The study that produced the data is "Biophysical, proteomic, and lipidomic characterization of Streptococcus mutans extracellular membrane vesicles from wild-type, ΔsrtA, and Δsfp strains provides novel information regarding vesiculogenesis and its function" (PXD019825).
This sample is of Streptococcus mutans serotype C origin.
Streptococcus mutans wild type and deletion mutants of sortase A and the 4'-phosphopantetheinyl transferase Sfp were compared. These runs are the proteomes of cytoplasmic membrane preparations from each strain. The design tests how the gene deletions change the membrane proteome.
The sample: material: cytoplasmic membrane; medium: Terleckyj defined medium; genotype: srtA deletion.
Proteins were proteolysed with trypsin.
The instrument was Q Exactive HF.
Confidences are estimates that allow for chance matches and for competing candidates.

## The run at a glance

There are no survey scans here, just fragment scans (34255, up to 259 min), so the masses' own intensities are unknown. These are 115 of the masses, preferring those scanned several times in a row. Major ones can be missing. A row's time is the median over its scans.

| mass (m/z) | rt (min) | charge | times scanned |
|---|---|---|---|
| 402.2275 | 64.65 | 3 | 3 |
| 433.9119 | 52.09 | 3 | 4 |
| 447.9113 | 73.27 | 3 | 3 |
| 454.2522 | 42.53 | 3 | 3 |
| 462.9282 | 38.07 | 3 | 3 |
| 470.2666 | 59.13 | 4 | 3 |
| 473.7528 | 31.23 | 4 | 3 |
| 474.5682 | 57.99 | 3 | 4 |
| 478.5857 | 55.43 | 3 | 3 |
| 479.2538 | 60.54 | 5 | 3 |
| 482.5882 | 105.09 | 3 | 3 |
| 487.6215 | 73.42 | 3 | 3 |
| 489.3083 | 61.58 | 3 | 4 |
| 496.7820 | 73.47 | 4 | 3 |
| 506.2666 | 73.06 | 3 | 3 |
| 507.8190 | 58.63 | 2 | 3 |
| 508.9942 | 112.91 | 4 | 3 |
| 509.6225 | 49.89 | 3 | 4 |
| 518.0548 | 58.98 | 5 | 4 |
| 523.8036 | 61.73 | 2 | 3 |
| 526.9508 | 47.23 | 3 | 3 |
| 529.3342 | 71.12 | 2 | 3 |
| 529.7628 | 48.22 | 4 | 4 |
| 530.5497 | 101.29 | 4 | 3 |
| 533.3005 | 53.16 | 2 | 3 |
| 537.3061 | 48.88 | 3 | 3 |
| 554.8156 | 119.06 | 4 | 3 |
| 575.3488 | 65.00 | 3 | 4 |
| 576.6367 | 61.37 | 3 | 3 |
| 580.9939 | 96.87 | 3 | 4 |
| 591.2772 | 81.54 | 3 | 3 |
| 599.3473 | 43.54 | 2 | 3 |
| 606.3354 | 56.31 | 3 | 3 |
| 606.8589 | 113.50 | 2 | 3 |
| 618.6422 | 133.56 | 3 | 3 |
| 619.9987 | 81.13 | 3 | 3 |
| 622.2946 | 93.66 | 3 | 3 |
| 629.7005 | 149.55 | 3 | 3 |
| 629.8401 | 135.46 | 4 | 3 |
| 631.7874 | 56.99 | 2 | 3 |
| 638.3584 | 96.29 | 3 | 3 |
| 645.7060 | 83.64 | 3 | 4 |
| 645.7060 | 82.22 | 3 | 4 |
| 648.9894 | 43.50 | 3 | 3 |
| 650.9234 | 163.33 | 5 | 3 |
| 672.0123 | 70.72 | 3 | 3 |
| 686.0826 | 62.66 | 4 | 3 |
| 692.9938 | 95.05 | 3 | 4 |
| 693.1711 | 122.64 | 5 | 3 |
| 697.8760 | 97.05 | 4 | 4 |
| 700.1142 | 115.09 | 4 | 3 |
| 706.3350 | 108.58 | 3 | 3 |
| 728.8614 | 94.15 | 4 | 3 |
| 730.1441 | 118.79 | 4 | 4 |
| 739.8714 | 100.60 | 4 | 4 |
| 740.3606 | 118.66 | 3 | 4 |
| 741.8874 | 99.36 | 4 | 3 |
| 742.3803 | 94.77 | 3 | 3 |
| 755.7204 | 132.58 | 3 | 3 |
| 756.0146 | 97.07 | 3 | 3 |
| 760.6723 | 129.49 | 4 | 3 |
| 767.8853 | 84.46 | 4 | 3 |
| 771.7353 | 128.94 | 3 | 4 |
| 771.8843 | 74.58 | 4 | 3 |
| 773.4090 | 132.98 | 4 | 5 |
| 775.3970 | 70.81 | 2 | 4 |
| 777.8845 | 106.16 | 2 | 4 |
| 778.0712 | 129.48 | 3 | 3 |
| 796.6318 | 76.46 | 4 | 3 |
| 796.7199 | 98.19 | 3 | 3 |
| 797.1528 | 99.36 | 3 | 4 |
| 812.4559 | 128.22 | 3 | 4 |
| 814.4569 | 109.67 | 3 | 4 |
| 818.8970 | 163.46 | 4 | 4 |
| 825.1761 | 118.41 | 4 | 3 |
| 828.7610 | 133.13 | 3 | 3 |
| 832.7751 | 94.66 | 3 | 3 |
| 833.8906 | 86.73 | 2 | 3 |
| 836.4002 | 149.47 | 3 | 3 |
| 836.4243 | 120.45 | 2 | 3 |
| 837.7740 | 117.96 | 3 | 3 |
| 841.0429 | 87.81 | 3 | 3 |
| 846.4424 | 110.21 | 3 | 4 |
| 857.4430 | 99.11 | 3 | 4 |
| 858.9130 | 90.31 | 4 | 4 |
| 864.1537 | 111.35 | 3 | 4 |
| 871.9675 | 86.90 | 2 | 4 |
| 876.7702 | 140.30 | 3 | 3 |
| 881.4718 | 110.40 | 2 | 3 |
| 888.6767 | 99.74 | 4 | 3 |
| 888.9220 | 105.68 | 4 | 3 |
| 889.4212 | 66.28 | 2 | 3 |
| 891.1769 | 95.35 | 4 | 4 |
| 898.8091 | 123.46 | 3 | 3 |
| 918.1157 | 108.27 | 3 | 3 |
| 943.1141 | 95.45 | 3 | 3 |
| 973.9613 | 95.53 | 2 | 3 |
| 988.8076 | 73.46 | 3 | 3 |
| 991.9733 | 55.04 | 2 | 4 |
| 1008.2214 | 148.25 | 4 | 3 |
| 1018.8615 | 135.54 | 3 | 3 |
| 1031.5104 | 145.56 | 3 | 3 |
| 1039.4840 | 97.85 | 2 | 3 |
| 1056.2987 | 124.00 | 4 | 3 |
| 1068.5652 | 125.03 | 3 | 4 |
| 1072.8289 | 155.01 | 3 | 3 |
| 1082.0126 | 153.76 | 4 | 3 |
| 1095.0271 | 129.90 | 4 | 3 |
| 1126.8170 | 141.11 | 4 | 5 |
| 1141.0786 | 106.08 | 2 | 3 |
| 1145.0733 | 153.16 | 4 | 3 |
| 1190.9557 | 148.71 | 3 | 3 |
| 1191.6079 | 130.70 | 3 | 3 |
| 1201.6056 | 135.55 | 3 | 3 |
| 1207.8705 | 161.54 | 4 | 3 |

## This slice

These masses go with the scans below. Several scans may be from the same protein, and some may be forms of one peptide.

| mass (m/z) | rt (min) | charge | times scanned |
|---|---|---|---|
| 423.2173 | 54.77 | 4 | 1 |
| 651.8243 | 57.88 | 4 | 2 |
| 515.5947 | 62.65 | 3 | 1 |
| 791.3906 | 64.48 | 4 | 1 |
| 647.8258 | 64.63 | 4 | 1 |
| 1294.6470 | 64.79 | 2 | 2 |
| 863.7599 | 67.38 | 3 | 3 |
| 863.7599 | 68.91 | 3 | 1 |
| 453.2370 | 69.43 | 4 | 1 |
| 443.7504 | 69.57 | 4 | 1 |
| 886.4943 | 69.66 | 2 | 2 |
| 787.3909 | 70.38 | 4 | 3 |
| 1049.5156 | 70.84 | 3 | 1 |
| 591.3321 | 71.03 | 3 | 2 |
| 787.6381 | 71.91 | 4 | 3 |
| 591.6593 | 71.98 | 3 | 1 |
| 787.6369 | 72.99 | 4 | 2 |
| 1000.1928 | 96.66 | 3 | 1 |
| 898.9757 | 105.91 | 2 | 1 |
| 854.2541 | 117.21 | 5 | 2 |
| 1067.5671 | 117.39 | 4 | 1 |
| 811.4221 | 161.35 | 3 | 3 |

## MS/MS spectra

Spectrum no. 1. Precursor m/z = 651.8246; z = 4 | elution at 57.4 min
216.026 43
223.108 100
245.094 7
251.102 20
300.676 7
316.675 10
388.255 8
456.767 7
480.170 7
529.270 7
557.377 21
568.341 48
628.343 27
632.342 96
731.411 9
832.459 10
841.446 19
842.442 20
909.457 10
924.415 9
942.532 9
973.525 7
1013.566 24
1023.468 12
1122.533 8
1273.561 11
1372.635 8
Fragment matches: y3+ +LQK at 388.255, y5+ +PM(ox) at 632.342, y5++ at 316.675, y6+ +V at 731.411, y7+ +T at 832.459, b2+ +SY at 251.102, b4+ +ND at 480.170, b13+ at 1372.635, y5-CH4SO+ at 568.341, a2+ at 223.108, int(PM(ox)) at 245.094
Shortlist: {"SYNDIAGHSTQVVQGNTTVPM(ox)LQK": 0.90}
Protein: Amino acid ABC transporter substrate-binding protein (IGS65_008915, A0AAX1K2E1)

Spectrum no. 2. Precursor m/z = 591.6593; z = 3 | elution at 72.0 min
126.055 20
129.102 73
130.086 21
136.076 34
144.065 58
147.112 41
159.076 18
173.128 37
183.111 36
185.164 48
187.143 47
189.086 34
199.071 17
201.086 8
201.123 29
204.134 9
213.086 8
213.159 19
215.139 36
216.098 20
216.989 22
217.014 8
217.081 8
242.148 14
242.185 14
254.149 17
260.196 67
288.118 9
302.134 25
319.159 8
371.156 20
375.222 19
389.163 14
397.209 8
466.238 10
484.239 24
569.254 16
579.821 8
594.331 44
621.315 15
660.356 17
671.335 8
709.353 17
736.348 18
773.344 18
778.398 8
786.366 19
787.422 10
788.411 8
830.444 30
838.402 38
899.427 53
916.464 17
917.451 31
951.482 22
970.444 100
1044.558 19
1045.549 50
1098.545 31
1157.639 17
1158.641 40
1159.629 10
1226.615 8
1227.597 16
Fragment matches: y1+ +K at 147.112, y2+ +L at 260.196, y3+ +N(deam) at 375.222, y6+ +GLD at 660.356, y7+ +Q at 788.411, y8+ +E at 917.451, y9+ +K at 1045.549, y10+ +I at 1158.641, y10++ at 579.821, y15++ at 830.444, b2+ +IS at 201.123, y1-H2O+ at 129.102, y1-NH3+ at 130.086, y2-H2O+ at 242.185, b2-H2O+ at 183.111, b3-H2O+ at 254.149, b5-H2O+ at 484.239, a2+ at 173.128, int(SAE) at 288.118, int(AET) at 302.134, int(SAET) at 389.163
Shortlist: {"ISAETIIKEQGLDN(deam)LK": 0.99}
Protein: Amino acid ABC transporter substrate-binding protein (IGS65_008915, A0AAX1K2E1)

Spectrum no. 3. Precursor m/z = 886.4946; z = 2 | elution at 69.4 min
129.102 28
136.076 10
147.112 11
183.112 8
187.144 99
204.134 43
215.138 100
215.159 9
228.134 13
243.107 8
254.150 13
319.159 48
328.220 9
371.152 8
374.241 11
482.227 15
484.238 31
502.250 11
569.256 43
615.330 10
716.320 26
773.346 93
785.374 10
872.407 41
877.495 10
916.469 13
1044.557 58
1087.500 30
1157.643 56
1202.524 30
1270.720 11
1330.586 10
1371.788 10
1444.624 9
Compared with scan 2, this peptide measures about 0.98 Da lighter. Shared peaks include scan 2's y1+. Shifted by that mass: scan 2's y3+ to 374.241, y8+ to 916.469, y9+ to 1044.557, y10+ to 1157.643.
Fragment matches: y1+ +K at 147.112, y3+ +NL at 374.241, y8+ at 916.469, y9+ +K at 1044.557, y10+ +I at 1157.643, y11+ +I at 1270.720, y12+ +T at 1371.788, b5+ at 502.250, b6+ +I at 615.330, y1-H2O+ at 129.102, b2-H2O+ at 183.112, b3-H2O+ at 254.150, b5-H2O+ at 484.238, prec-H2O++ at 877.495
Shortlist: {"ISAETIIKEQGLDNLK": 0.90}
Protein: Amino acid ABC transporter substrate-binding protein (IGS65_008915, A0AAX1K2E1)
Probable co-eluting peptide: TLLNQDSQVGFSYDGK [z=2] - y2+ at 204.134, b2+ at 215.138, y3+ at 319.159, b3+ at 328.220, y5+ at 569.256, y6+ at 716.320, y7+ at 773.346, y8+ at 872.407, y10+ at 1087.500, y11+ at 1202.524, y12+ at 1330.586, y13+ at 1444.624

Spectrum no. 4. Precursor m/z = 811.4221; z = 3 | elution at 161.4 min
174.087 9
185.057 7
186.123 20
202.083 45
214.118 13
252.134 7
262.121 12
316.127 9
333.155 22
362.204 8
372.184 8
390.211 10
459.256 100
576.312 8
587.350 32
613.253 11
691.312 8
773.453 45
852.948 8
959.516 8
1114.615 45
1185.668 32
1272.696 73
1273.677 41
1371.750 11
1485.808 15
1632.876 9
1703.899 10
Fragment matches: no assignments
Shortlist: unassigned

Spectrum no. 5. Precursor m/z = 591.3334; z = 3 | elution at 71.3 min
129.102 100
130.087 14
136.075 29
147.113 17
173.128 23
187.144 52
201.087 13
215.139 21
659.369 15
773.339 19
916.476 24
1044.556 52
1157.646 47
The same neutral mass as scan 3, at another charge, but 2 min later. The peaks in common include scan 3's y1+, y8+, y9+ and y10+.
Fragment matches: y1+ +K at 147.113, y6+ at 659.369, y8+ +EQ at 916.476, y9+ +K at 1044.556, y10+ +I at 1157.646, y1-H2O+ at 129.102, y1-NH3+ at 130.087, a2+ at 173.128, int(TI-CO) at 187.144, int(AE) at 201.087, int(TI) at 215.139
Shortlist: {"ISAETIIKEQGLDNLK": 0.90}
Protein: Amino acid ABC transporter substrate-binding protein (IGS65_008915, A0AAX1K2E1)

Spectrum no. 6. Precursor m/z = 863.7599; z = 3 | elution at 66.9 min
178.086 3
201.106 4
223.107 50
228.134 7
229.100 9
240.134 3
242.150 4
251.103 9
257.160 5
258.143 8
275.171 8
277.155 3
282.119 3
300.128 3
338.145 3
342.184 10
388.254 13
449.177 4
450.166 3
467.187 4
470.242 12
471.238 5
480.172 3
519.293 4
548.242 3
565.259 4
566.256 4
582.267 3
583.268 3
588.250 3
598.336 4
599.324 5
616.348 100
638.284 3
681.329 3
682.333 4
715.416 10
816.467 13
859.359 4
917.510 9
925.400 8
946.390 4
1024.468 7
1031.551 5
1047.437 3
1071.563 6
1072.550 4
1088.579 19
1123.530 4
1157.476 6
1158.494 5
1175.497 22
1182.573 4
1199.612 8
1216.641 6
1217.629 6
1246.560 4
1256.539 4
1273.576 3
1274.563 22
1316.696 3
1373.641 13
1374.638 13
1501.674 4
Fragment matches: y2+ +QK at 275.171, y3+ +L at 388.254, y4+ +M at 519.293, y5+ +P at 616.348, y6+ +V at 715.416, y7+ +T at 816.467, y8+ +T at 917.510, y9+ +N at 1031.551, y10+ +G at 1088.579, y11+ +Q at 1216.641, b2+ +SY at 251.103, b8+ at 859.359, b9+ +S at 946.390, b10+ +T at 1047.437, b11+ +Q at 1175.497, b11++ at 588.250, b12+ +V at 1274.563, b13+ +V at 1373.641, b14+ +Q at 1501.674, y2-H2O+ at 257.160, y2-NH3+ at 258.143, y5-NH3+ at 599.324, y10-NH3+ at 1071.563, y11-NH3+ at 1199.612, b11-H2O+ at 1157.476, b12-H2O+ at 1256.539, a2+ at 223.107, int(PM-CO) at 201.106, int(QV) at 228.134, int(PM) at 229.100, int(LQ) at 242.150, int(GHS) at 282.119, int(QGN) at 300.128, int(PML) at 342.184, int(PMLQ) at 470.242, b13+ 13C at 1374.638
Shortlist: {"SYN(deam)DIAGHSTQVVQGNTTVPMLQK": 0.60}
Protein: Amino acid ABC transporter substrate-binding protein (IGS65_008915, A0AAX1K2E1), if the peptide is right

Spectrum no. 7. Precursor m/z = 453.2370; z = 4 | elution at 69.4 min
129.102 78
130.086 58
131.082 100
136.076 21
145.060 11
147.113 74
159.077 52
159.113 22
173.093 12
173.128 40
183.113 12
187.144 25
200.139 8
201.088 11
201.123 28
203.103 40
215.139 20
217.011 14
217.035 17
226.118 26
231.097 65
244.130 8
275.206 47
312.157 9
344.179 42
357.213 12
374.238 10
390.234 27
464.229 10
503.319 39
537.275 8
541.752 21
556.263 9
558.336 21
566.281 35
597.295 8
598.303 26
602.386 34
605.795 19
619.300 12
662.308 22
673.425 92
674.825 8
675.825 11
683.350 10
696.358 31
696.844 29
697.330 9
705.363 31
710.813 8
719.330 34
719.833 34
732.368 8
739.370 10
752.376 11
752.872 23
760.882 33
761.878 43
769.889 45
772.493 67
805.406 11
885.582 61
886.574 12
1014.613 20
Against scan 2, the neutral mass is about 36.96 Da heavier. Recurring here: scan 2's b2+ and y1+. Moved by the same mass, divided by the ion's charge: that scan's y10++ to 598.303.
Fragment matches: y1+ +K at 147.113, y3+ +NL at 374.238, y10++ at 598.303, y12++ +TI at 705.363, y13++ +E at 769.889, y14++ +A at 805.406, y14+++ at 537.275, y15+++ +S at 566.281, b2+ +IS at 201.123, y1-H2O+ at 129.102, y1-NH3+ at 130.086, y3-NH3+ at 357.213, y12-H2O++ at 696.358, y13-H2O++ at 760.882, b2-H2O+ at 183.113, a2+ at 173.128, int(ETI) at 344.179
Shortlist: {"ISAETIIKEQGLDNLK + a calcium ion in place of two protons (+37.947 Da) (site open)": 0.90}
Protein: Amino acid ABC transporter substrate-binding protein (IGS65_008915, A0AAX1K2E1)

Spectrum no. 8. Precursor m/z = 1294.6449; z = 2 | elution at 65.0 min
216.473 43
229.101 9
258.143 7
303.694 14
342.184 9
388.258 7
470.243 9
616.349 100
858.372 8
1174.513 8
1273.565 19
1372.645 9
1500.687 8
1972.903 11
Compared with scan 1, this peptide measures about 15.99 Da lighter. Recurring here: that scan's b13+ and y3+. Moved by the same mass: scan 1's y5+ to 616.349.
Fragment matches: y3+ +LQK at 388.258, y5+ +PM at 616.349, b8+ at 858.372, b11+ +STQ at 1174.513, b12+ +V at 1273.565, b13+ +V at 1372.645, b14+ +Q at 1500.687, b19+ at 1972.903, y2-NH3+ at 258.143, int(PM) at 229.101, int(PML) at 342.184, int(PMLQ) at 470.243
Shortlist: {"SYNDIAGHSTQVVQGNTTVPMLQK": 0.90}
Protein: Amino acid ABC transporter substrate-binding protein (IGS65_008915, A0AAX1K2E1)

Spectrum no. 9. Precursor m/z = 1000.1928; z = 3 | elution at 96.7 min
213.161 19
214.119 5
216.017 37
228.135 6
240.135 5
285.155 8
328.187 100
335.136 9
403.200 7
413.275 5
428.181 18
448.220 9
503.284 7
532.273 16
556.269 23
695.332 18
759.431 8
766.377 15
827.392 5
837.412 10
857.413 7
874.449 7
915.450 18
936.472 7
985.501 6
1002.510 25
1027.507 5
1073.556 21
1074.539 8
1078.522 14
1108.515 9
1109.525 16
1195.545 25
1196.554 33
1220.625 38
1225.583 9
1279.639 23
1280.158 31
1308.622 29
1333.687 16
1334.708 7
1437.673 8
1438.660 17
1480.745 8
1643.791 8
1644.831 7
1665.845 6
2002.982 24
Fragment matches: y4+ at 503.284, y6+ +QK at 759.431, y7+ +D at 874.449, y8+ +Q at 1002.510, y9+ +A at 1073.556, y10+ +F at 1220.625, y11+ +I at 1333.687, y21++ at 1279.639, b2+ +VI at 213.161, b3+ +D at 328.187, b14+ at 1665.845, y8-NH3+ at 985.501, int(PSDQK) at 556.269
Shortlist: {"VIDLPSDQKPYVYFIFAQDQKDLQK": 0.90}
Protein: Amino acid ABC transporter substrate-binding protein (IGS65_008915, A0AAX1K2E1)

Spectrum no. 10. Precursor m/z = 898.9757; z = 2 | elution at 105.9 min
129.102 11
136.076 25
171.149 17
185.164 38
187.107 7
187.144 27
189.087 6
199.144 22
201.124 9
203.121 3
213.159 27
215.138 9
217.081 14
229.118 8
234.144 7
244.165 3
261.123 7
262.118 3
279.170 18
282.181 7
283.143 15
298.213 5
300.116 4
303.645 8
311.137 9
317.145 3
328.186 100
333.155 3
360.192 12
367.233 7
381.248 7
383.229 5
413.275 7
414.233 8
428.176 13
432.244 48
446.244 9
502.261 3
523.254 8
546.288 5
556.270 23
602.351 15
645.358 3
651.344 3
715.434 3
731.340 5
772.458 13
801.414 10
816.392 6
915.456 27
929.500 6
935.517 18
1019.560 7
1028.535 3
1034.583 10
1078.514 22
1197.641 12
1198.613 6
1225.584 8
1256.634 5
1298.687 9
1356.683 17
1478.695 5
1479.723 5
Fragment matches: y2+ +FI at 279.170, y6+ at 801.414, y7+ +K at 929.500, y11+ at 1356.683, b2+ +VI at 213.159, b3+ +D at 328.186, b11+ at 1256.634, a2+ at 185.164, int(PSD) at 300.116, int(PYV) at 360.192, int(PSDQ) at 428.176, int(PYVY) at 523.254, int(PSDQK) at 556.270, imm. Y at 136.076
Shortlist: {"VIDLPSDQKPYVYFI": 0.99}
Protein: Amino acid ABC transporter substrate-binding protein (IGS65_008915, A0AAX1K2E1)

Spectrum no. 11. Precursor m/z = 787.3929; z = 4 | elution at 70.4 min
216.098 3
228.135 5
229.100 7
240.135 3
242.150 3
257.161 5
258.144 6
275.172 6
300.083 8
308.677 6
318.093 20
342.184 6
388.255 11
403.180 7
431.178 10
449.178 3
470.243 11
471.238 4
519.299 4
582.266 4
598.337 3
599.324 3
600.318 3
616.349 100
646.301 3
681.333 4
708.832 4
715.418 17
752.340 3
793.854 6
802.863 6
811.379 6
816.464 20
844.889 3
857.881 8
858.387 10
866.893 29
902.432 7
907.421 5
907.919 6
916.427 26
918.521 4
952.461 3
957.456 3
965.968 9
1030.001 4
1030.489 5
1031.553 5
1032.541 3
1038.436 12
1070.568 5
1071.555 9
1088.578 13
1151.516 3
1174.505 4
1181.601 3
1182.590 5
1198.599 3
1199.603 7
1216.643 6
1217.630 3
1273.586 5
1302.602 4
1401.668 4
Fragment matches: y2+ +QK at 275.172, y3+ +L at 388.255, y4+ +M at 519.299, y5+ +P at 616.349, y5++ at 308.677, y6+ +V at 715.418, y7+ +T at 816.464, y9+ +NT at 1031.553, y10+ +G at 1088.578, y11+ +Q at 1216.643, b3+ +DSD at 318.093, b4+ +I at 431.178, b6+ +KS at 646.301, b9+ +YND at 1038.436, b10+ +I at 1151.516, b13++ +AGH at 708.832, b14++ +S at 752.340, b15++ +T at 802.863, b16++ +Q at 866.893, b17++ +V at 916.427, b18++ +V at 965.968, b19++ +Q at 1030.001, b23+++ at 811.379, y2-H2O+ at 257.161, y2-NH3+ at 258.144, y5-NH3+ at 599.324, y10-H2O+ at 1070.568, y10-NH3+ at 1071.555, y11-NH3+ at 1199.603, b3-H2O+ at 300.083, b15-H2O++ at 793.854, b16-H2O++ at 857.881, b16-NH3++ at 858.387, b17-H2O++ at 907.421, b17-NH3++ at 907.919, b18-NH3++ at 957.456, a4+ at 403.180, int(NT) at 216.098, int(QV) at 228.135, int(PM) at 229.100, int(LQ) at 242.150, int(PML) at 342.184, int(PMLQ) at 470.243
Shortlist: {"DSDIKSYNDIAGHSTQVVQGNTTVPMLQK": 0.99}
Protein: Amino acid ABC transporter substrate-binding protein (IGS65_008915, A0AAX1K2E1)

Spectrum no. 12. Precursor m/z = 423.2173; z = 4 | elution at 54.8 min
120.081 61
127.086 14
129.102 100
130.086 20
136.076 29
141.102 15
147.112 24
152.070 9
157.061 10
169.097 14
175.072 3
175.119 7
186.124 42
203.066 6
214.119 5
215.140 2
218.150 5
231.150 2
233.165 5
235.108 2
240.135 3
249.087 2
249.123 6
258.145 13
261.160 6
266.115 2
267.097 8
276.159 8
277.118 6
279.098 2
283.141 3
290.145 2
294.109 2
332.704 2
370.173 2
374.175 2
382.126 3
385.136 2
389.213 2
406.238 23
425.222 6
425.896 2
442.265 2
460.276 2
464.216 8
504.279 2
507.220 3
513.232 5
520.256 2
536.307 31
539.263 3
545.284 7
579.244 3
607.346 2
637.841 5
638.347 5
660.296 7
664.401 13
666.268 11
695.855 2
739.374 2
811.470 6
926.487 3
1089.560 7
Fragment matches: y1+ +K at 147.112, y4+ +IFE at 536.307, y5+ +K at 664.401, y5++ at 332.704, y6+ +F at 811.470, y6++ at 406.238, y8+ +YD at 1089.560, y8++ at 545.284, y10++ +GK at 637.841, b2+ +NV at 214.119, y1-H2O+ at 129.102, y1-NH3+ at 130.086, y2-H2O+ at 258.145, b3-H2O+ at 283.141, a2+ at 186.124, int(SD-CO) at 175.072, int(SD) at 203.066, int(IF-CO) at 233.165, int(FE-CO) at 249.123, int(IF) at 261.160, int(FE) at 277.118, int(YD) at 279.098, int(DGKY) at 464.216, int(DFKI) at 504.279, imm. F at 120.081, imm. Y at 136.076, y10++ 13C at 638.347
Shortlist: {"NVSDGKYDFKIFEK": 0.99}
Protein: Amino acid ABC transporter substrate-binding protein (IGS65_008915, A0AAX1K2E1)

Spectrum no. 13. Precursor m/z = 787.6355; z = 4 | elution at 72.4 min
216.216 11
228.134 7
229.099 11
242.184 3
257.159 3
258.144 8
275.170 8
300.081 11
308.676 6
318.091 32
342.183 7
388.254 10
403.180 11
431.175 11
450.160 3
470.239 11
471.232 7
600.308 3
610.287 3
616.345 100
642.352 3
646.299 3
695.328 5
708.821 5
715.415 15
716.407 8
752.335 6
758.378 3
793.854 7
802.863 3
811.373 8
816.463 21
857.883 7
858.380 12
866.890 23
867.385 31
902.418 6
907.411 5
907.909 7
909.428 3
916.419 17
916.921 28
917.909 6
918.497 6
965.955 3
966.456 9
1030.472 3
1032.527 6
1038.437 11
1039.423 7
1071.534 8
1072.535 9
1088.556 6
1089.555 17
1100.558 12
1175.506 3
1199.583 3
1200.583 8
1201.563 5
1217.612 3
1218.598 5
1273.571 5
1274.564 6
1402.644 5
Relative to scan 11, this peptide measures about 0.97 Da heavier. The peaks in common include that scan's b17++, b18++, y2+, y3+, y5+, y5++, y6+ and y7+. Shifted by that mass: that scan's y9+ to 1032.527, y10+ to 1089.555, y11+ to 1217.612.
Fragment matches: y2+ +QK at 275.170, y3+ +L at 388.254, y5+ +PM at 616.345, y5++ at 308.676, y6+ +V at 715.415, y7+ +T at 816.463, y9+ +N(deam)T at 1032.527, y10+ +G at 1089.555, y11+ +Q at 1217.612, b3+ +DSD at 318.091, b4+ +I at 431.175, b6+ +KS at 646.299, b9+ +YND at 1038.437, b13++ at 708.821, b14++ +S at 752.335, b15++ +T at 802.863, b16++ +Q at 866.890, b17++ +V at 916.419, b18++ +V at 965.955, y2-H2O+ at 257.159, y2-NH3+ at 258.144, y10-H2O+ at 1071.534, y10-NH3+ at 1072.535, y11-NH3+ at 1200.583, y11-H2O++ at 600.308, b3-H2O+ at 300.081, b15-H2O++ at 793.854, b16-H2O++ at 857.883, b16-NH3++ at 858.380, b17-H2O++ at 907.411, b17-NH3++ at 907.909, a4+ at 403.180, int(QV) at 228.134, int(PM) at 229.099, int(IK) at 242.184, int(PML) at 342.183, int(PMLQ) at 470.239, b16++ 13C at 867.385, b17++ 13C at 916.921
Shortlist: {"DSDIKSYNDIAGHSTQVVQGN(deam)TTVPMLQK": 0.90}
Protein: Amino acid ABC transporter substrate-binding protein (IGS65_008915, A0AAX1K2E1)

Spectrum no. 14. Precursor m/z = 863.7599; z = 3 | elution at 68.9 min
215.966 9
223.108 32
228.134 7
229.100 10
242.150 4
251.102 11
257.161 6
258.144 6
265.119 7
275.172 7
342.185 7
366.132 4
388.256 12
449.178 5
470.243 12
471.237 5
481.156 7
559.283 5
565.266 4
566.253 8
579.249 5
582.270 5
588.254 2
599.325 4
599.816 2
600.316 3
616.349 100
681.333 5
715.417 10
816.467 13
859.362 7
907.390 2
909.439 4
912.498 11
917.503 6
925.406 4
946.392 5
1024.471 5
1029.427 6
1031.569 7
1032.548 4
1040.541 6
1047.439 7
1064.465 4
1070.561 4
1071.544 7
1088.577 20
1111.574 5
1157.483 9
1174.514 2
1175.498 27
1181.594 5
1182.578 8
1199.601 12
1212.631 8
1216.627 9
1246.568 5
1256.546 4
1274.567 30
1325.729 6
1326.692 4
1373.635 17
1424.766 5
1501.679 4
Against scan 8, the neutral mass is about 0.98 Da heavier. Recurring here: scan 8's y3+ and y5+. Moved by the same mass: that scan's b8+ to 859.362, b11+ to 1175.498, b12+ to 1274.567, b13+ to 1373.635, b14+ to 1501.679.
Fragment matches: y2+ +QK at 275.172, y3+ +L at 388.256, y5+ +PM at 616.349, y6+ +V at 715.417, y7+ +T at 816.467, y8+ +T at 917.503, y10+ +GN at 1088.577, y11+ +Q at 1216.627, b2+ +SY at 251.102, b3+ +N(deam) at 366.132, b4+ +D at 481.156, b8+ at 859.362, b9+ +S at 946.392, b10+ +T at 1047.439, b11+ +Q at 1175.498, b11++ at 588.254, b12+ +V at 1274.567, b13+ +V at 1373.635, b14+ +Q at 1501.679, y2-H2O+ at 257.161, y2-NH3+ at 258.144, y5-NH3+ at 599.325, y10-H2O+ at 1070.561, y10-NH3+ at 1071.544, y11-NH3+ at 1199.601, y11-H2O++ at 599.816, b10-H2O+ at 1029.427, b11-H2O+ at 1157.483, b11-H2O++ at 579.249, b12-H2O+ at 1256.546, a2+ at 223.108, a12+ at 1246.568, int(QV) at 228.134, int(PM) at 229.100, int(LQ) at 242.150, int(PML) at 342.185, int(PMLQ) at 470.243
Shortlist: {"SYN(deam)DIAGHSTQVVQGNTTVPMLQK": 0.98}
Protein: Amino acid ABC transporter substrate-binding protein (IGS65_008915, A0AAX1K2E1)

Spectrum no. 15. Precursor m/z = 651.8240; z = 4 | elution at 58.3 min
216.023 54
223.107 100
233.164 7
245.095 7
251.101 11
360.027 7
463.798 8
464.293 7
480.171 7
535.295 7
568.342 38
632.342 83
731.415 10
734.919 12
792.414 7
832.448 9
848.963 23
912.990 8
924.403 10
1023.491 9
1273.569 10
The same precursor as scan 1. The peaks in common include scan 1's b2+, b4+, y5+, y6+ and y7+.
Fragment matches: y4+ at 535.295, y5+ +P at 632.342, y6+ +V at 731.415, y7+ +T at 832.448, b2+ +SY at 251.101, b4+ +ND at 480.171, b12+ at 1273.569, y5-CH4SO+ at 568.342, a2+ at 223.107, int(PM(ox)) at 245.095
Shortlist: {"SYNDIAGHSTQVVQGNTTVPM(ox)LQK": 0.90}
Protein: Amino acid ABC transporter substrate-binding protein (IGS65_008915, A0AAX1K2E1)

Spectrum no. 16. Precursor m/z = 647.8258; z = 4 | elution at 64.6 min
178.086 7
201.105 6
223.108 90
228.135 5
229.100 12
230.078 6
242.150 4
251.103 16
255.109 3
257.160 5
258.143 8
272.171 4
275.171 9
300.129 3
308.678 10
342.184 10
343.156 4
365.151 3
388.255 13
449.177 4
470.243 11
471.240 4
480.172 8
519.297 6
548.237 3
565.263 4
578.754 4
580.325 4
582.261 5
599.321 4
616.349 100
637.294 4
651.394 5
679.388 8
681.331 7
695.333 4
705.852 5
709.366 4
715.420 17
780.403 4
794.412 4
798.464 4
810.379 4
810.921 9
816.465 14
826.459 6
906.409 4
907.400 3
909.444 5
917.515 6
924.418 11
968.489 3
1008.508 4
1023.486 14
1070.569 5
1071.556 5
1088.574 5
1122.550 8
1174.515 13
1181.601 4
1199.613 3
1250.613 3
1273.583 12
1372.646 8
Same neutral mass as scan 8, at another charge and at about the same time. Shared peaks include that scan's b11+, b12+, b13+, y3+ and y5+.
Fragment matches: y2+ +QK at 275.171, y3+ +L at 388.255, y4+ +M at 519.297, y5+ +P at 616.349, y5++ at 308.678, y6+ +V at 715.420, y7+ +T at 816.465, y8+ +T at 917.515, y10+ +GN at 1088.574, b2+ +SY at 251.103, b4+ +ND at 480.172, b11+ at 1174.515, b12+ +V at 1273.583, b12++ at 637.294, b13+ +V at 1372.646, y2-H2O+ at 257.160, y2-NH3+ at 258.143, y5-NH3+ at 599.321, y10-H2O+ at 1070.569, y10-NH3+ at 1071.556, y11-NH3+ at 1199.613, b11-H2O++ at 578.754, a2+ at 223.108, int(PM-CO) at 201.105, int(QV) at 228.135, int(PM) at 229.100, int(ND) at 230.078, int(LQ) at 242.150, int(QGN) at 300.129, int(PML) at 342.184, int(PMLQ) at 470.243
Shortlist: {"SYNDIAGHSTQVVQGNTTVPMLQK": 0.99}
Protein: Amino acid ABC transporter substrate-binding protein (IGS65_008915, A0AAX1K2E1)

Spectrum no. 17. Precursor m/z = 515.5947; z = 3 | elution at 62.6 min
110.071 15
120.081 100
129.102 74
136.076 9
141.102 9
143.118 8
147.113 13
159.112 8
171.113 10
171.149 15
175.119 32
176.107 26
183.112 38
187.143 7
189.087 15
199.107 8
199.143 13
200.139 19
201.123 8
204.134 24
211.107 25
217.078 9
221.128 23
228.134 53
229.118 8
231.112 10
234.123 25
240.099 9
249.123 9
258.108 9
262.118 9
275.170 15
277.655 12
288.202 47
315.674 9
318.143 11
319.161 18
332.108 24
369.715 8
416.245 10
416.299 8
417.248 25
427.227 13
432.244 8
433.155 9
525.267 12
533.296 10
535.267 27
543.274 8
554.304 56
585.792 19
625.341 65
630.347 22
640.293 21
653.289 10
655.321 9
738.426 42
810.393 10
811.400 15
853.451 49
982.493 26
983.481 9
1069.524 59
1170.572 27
Fragment matches: y1+ +R at 175.119, y2+ +I at 288.202, y3+ +Q(deam) at 417.248, y4+ +H at 554.304, y4++ at 277.655, y5+ +A at 625.341, y6+ +L at 738.426, y6++ at 369.715, y7+ +D at 853.451, y7++ at 427.227, y8+ +E at 982.493, y9+ +S at 1069.524, y9++ at 535.267, y10+ +T at 1170.572, y10++ at 585.792, b2+ +LN at 228.134, b2-NH3+ at 211.107, a2+ at 200.139, int(TS) at 189.087, int(DL-CO) at 201.123, int(FT-CO) at 221.128, int(DL) at 229.118, int(FT-H2O) at 231.112, int(NF-CO) at 234.123, int(FT) at 249.123, int(NF) at 262.118, int(SED) at 332.108, int(TSED) at 433.155, imm. H at 110.071, imm. F at 120.081
Shortlist: {"LNFTSEDLAHQ(deam)IR": 0.99}
Protein: Amino acid ABC transporter substrate-binding protein (IGS65_008915, A0AAX1K2E1)

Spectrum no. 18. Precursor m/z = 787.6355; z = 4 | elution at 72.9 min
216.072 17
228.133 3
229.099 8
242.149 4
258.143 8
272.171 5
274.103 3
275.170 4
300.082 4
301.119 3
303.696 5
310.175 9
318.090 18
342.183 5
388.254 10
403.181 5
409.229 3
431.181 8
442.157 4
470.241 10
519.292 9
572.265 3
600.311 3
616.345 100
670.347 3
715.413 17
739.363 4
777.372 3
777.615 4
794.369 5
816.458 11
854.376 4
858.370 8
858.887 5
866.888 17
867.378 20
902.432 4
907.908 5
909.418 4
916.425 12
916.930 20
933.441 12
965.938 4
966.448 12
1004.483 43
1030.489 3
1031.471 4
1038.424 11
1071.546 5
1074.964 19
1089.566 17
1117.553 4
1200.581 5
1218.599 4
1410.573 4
Same precursor as scan 13. Shared peaks include that scan's b17++, b18++, y2+, y3+, y5+, y6+, y7+ and y10+.
Fragment matches: y2+ +QK at 275.170, y3+ +L at 388.254, y4+ +M at 519.292, y5+ +P at 616.345, y6+ +V at 715.413, y7+ +T at 816.458, y10+ +GN(deam)T at 1089.566, b3+ +DSD at 318.090, b4+ +I at 431.181, b9+ at 1038.424, b16++ at 866.888, b17++ +V at 916.425, b18++ +V at 965.938, y2-NH3+ at 258.143, y10-H2O+ at 1071.546, y11-NH3+ at 1200.581, y11-H2O++ at 600.311, b3-H2O+ at 300.082, b16-NH3++ at 858.370, b17-NH3++ at 907.908, a4+ at 403.181, int(QV) at 228.133, int(PM) at 229.099, int(LQ) at 242.149, int(GN(deam)T) at 274.103, int(PML) at 342.183, int(PMLQ) at 470.241, b17++ 13C at 916.930
Shortlist: {"DSDIKSYNDIAGHSTQVVQGN(deam)TTVPMLQK": 0.85}
Protein: Amino acid ABC transporter substrate-binding protein (IGS65_008915, A0AAX1K2E1)

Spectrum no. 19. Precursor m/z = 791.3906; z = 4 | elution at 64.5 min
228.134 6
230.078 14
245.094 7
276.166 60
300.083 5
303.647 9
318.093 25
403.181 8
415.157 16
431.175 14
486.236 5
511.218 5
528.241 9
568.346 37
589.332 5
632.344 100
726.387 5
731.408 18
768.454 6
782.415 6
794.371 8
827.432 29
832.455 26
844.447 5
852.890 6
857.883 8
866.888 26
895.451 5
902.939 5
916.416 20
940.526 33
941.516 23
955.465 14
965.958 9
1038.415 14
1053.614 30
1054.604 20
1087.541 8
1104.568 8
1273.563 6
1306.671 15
Relative to scan 11, the neutral mass is about 15.99 Da heavier. Shared peaks include that scan's b3+, b4+, b16++, b17++ and b18++. Shifted by that mass: scan 11's y5+ to 632.344, y6+ to 731.408, y7+ to 832.455, y10+ to 1104.568.
Fragment matches: y5+ at 632.344, y6+ +V at 731.408, y7+ +T at 832.455, y10+ +GNT at 1104.568, b3+ +DSD at 318.093, b4+ +I at 431.175, b16++ at 866.888, b17++ +V at 916.416, b18++ +V at 965.958, y5-CH4SO+ at 568.346, y7-CH4SO+ at 768.454, y10-NH3+ at 1087.541, b3-H2O+ at 300.083, b16-H2O++ at 857.883, a4+ at 403.181, int(QV) at 228.134, int(ND) at 230.078, int(PM(ox)) at 245.094, int(PM(ox)LQ) at 486.236
Shortlist: {"DSDIKSYNDIAGHSTQVVQGNTTVPM(ox)LQK": 0.90}
Protein: Amino acid ABC transporter substrate-binding protein (IGS65_008915, A0AAX1K2E1)

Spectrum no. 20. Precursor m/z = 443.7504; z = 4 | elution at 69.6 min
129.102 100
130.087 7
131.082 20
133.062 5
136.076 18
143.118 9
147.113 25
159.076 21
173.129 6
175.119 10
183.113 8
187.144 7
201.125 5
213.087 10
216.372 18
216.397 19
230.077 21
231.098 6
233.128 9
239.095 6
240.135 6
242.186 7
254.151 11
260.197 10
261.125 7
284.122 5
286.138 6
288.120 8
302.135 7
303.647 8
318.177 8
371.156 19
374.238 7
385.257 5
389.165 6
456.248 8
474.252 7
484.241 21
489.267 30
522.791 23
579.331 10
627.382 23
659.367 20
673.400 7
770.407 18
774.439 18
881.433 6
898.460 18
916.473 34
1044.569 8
The same neutral mass as scan 3, at another charge and at about the same time. The peaks in common include scan 3's y1+, y3+, y8+ and y9+.
Fragment matches: y1+ +K at 147.113, y2+ +L at 260.197, y3+ +N at 374.238, y4+ +D at 489.267, y6+ +GL at 659.367, y8+ +EQ at 916.473, y9+ +K at 1044.569, y9++ at 522.791, y10++ +I at 579.331, b2+ +IS at 201.125, y1-H2O+ at 129.102, y1-NH3+ at 130.087, y2-H2O+ at 242.186, y7-NH3+ at 770.407, y8-H2O+ at 898.460, b2-H2O+ at 183.113, b3-H2O+ at 254.151, b5-H2O+ at 484.241, a2+ at 173.129, int(AET-H2O) at 284.122, int(GLD) at 286.138, int(SAE) at 288.120, int(AET) at 302.135, int(SAET) at 389.165, int(LDNL) at 456.248
Shortlist: {"ISAETIIKEQGLDNLK": 0.99}
Protein: Amino acid ABC transporter substrate-binding protein (IGS65_008915, A0AAX1K2E1)

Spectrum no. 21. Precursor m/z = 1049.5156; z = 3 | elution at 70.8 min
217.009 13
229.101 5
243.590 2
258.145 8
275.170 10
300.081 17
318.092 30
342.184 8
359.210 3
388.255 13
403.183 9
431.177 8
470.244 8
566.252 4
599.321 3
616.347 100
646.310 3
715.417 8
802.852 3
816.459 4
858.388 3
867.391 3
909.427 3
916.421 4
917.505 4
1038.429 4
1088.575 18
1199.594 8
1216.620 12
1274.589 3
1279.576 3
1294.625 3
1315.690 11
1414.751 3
Same neutral mass as scan 11, in a different charge state and at about the same time. The peaks in common include scan 11's b17++, y2+, y3+, y5+, y6+, y7+, y10+ and y11+.
Fragment matches: y2+ +QK at 275.170, y3+ +L at 388.255, y5+ +PM at 616.347, y6+ +V at 715.417, y7+ +T at 816.459, y8+ +T at 917.505, y10+ +GN at 1088.575, y11+ +Q at 1216.620, y12+ +V at 1315.690, y13+ +V at 1414.751, y24++ at 1294.625, b3+ +DSD at 318.092, b4+ +I at 431.177, b6+ +KS at 646.310, b9+ +YND at 1038.429, b12+ +IAG at 1279.576, b15++ +HST at 802.852, b17++ +QV at 916.421, y2-NH3+ at 258.145, y5-NH3+ at 599.321, y11-NH3+ at 1199.594, b3-H2O+ at 300.081, b16-NH3++ at 858.388, a4+ at 403.183, int(PM) at 229.101, int(PML) at 342.184
Shortlist: {"DSDIKSYNDIAGHSTQVVQGNTTVPMLQK": 0.99}
Protein: Amino acid ABC transporter substrate-binding protein (IGS65_008915, A0AAX1K2E1)

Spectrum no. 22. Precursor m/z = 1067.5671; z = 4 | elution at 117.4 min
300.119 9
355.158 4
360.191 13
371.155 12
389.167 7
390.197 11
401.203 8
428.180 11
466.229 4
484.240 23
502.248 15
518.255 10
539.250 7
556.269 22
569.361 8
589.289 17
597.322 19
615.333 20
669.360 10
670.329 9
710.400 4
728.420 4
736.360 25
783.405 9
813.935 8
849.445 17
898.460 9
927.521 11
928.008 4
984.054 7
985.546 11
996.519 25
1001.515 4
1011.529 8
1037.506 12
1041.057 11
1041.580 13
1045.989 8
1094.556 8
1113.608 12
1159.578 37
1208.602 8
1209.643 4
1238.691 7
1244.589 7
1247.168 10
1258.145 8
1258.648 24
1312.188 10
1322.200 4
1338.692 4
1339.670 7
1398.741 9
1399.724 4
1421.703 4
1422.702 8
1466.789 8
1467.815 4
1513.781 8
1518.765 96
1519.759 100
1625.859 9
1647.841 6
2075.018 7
Fragment matches: y3+ +DQK at 390.197, y4+ +Q at 518.255, y5+ +A at 589.289, y6+ +F at 736.360, y7+ +I at 849.445, y8+ +F at 996.519, y9+ +Y at 1159.578, y10+ +V at 1258.648, y11+ +Y at 1421.703, y12+ +P at 1518.765, y17++ at 1037.506, b4+ at 401.203, b5+ +T at 502.248, b6+ +I at 615.333, b7+ +I at 728.420, b9+ +KE at 985.546, b10+ +Q at 1113.608, b13+ +GLD at 1398.741, b15+ +NL at 1625.859, b23++ at 1247.168, b5-H2O+ at 484.240, b6-H2O+ at 597.322, b7-H2O+ at 710.400, int(PSD) at 300.119, int(PYV) at 360.191, int(SAET) at 389.167, int(PSDQK) at 556.269, int(PYVYFI) at 783.405, y12+ 13C at 1519.759
Shortlist: {"ISAETIIKEQGLDNLKVIDLPSDQKPYVYFIFAQDQK": 0.99}
Protein: Amino acid ABC transporter substrate-binding protein (IGS65_008915, A0AAX1K2E1)

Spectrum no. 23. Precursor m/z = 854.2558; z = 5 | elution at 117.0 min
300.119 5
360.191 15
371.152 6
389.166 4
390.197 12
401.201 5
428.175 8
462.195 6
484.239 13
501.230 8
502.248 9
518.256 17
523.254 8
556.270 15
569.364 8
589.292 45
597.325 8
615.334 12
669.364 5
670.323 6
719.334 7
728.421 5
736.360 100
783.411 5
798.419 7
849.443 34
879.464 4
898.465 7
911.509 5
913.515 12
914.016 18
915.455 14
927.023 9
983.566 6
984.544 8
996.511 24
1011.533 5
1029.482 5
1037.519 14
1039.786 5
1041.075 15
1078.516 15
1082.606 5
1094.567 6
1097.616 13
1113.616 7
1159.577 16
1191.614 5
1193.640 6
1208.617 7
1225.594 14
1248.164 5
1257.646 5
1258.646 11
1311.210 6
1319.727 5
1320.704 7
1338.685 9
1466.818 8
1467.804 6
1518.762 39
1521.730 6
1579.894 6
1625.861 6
Same neutral mass as scan 22, in a different charge state and at about the same time. Shared peaks include that scan's y5+, y6+, y7+, y8+, y9+, y10+, y12+ and y17++.
Fragment matches: y3+ +DQK at 390.197, y4+ +Q at 518.256, y5+ +A at 589.292, y6+ +F at 736.360, y7+ +I at 849.443, y8+ +F at 996.511, y9+ +Y at 1159.577, y10+ +V at 1258.646, y12+ +PY at 1518.762, y17++ at 1037.519, y21++ at 1257.646, b4+ at 401.201, b5+ +T at 502.248, b6+ +I at 615.334, b7+ +I at 728.421, b10+ +KEQ at 1113.616, b15+ at 1625.861, b17++ +KV at 927.023, b18++ +I at 983.566, b19++ +D at 1041.075, b20++ +L at 1097.616, b24++ at 1311.210, y4-NH3+ at 501.230, y6-NH3+ at 719.334, b5-H2O+ at 484.239, b6-H2O+ at 597.325, int(PSD) at 300.119, int(PYV) at 360.191, int(SAET) at 389.166, int(PSDQ) at 428.175, int(FAQD) at 462.195, int(PYVY) at 523.254, int(PSDQK) at 556.270, int(PYVYF) at 670.323
Shortlist: {"ISAETIIKEQGLDNLKVIDLPSDQKPYVYFIFAQDQK": 0.99}
Protein: Amino acid ABC transporter substrate-binding protein (IGS65_008915, A0AAX1K2E1)

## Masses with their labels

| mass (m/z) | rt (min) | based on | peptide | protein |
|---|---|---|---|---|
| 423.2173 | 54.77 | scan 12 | NVSDGKYDFKIFEK | Amino acid ABC transporter substrate-binding protein (A0AAX1K2E1) |
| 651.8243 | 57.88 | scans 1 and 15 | SYNDIAGHSTQVVQGNTTVPM(ox)LQK | Amino acid ABC transporter substrate-binding protein (A0AAX1K2E1) |
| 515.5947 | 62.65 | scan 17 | LNFTSEDLAHQ(deam)IR | Amino acid ABC transporter substrate-binding protein (A0AAX1K2E1) |
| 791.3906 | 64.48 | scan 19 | DSDIKSYNDIAGHSTQVVQGNTTVPM(ox)LQK | Amino acid ABC transporter substrate-binding protein (A0AAX1K2E1) |
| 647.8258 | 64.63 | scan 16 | SYNDIAGHSTQVVQGNTTVPMLQK | Amino acid ABC transporter substrate-binding protein (A0AAX1K2E1) |
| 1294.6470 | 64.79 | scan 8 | SYNDIAGHSTQVVQGNTTVPMLQK | Amino acid ABC transporter substrate-binding protein (A0AAX1K2E1) |
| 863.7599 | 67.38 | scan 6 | SYN(deam)DIAGHSTQVVQGNTTVPMLQK (uncertain) | Amino acid ABC transporter substrate-binding protein (A0AAX1K2E1), if the peptide is right |
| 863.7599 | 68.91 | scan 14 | SYN(deam)DIAGHSTQVVQGNTTVPMLQK | Amino acid ABC transporter substrate-binding protein (A0AAX1K2E1) |
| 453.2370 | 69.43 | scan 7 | ISAETIIKEQGLDNLK with a calcium ion in place of two protons (+37.947 Da); the site is not settled | Amino acid ABC transporter substrate-binding protein (A0AAX1K2E1) |
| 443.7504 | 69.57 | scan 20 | ISAETIIKEQGLDNLK | Amino acid ABC transporter substrate-binding protein (A0AAX1K2E1) |
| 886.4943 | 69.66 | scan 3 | ISAETIIKEQGLDNLK | Amino acid ABC transporter substrate-binding protein (A0AAX1K2E1) |
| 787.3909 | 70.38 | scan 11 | DSDIKSYNDIAGHSTQVVQGNTTVPMLQK | Amino acid ABC transporter substrate-binding protein (A0AAX1K2E1) |
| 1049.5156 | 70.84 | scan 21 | DSDIKSYNDIAGHSTQVVQGNTTVPMLQK | Amino acid ABC transporter substrate-binding protein (A0AAX1K2E1) |
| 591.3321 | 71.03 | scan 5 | ISAETIIKEQGLDNLK | Amino acid ABC transporter substrate-binding protein (A0AAX1K2E1) |
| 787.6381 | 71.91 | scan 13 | DSDIKSYNDIAGHSTQVVQGN(deam)TTVPMLQK | Amino acid ABC transporter substrate-binding protein (A0AAX1K2E1) |
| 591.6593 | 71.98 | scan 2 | ISAETIIKEQGLDN(deam)LK | Amino acid ABC transporter substrate-binding protein (A0AAX1K2E1) |
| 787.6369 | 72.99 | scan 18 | DSDIKSYNDIAGHSTQVVQGN(deam)TTVPMLQK | Amino acid ABC transporter substrate-binding protein (A0AAX1K2E1) |
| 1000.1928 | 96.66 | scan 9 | VIDLPSDQKPYVYFIFAQDQKDLQK | Amino acid ABC transporter substrate-binding protein (A0AAX1K2E1) |
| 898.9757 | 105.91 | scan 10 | VIDLPSDQKPYVYFI | Amino acid ABC transporter substrate-binding protein (A0AAX1K2E1) |
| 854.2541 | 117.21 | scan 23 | ISAETIIKEQGLDNLKVIDLPSDQKPYVYFIFAQDQK | Amino acid ABC transporter substrate-binding protein (A0AAX1K2E1) |
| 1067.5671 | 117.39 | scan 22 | ISAETIIKEQGLDNLKVIDLPSDQKPYVYFIFAQDQK | Amino acid ABC transporter substrate-binding protein (A0AAX1K2E1) |
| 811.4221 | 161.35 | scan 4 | unknown | - |

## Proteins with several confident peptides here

- Scans 1, 2, 3, 5, 7, 8, 9, 10, 11, 12, 13, 14, 15, 16, 17, 18, 19, 20, 21, 22 and 23: 8 peptides of Amino acid ABC transporter substrate-binding protein (IGS65_008915, A0AAX1K2E1). These scans cover residues 125-153 and 165-232 of its 267 residues. Scan 6 may belong here too.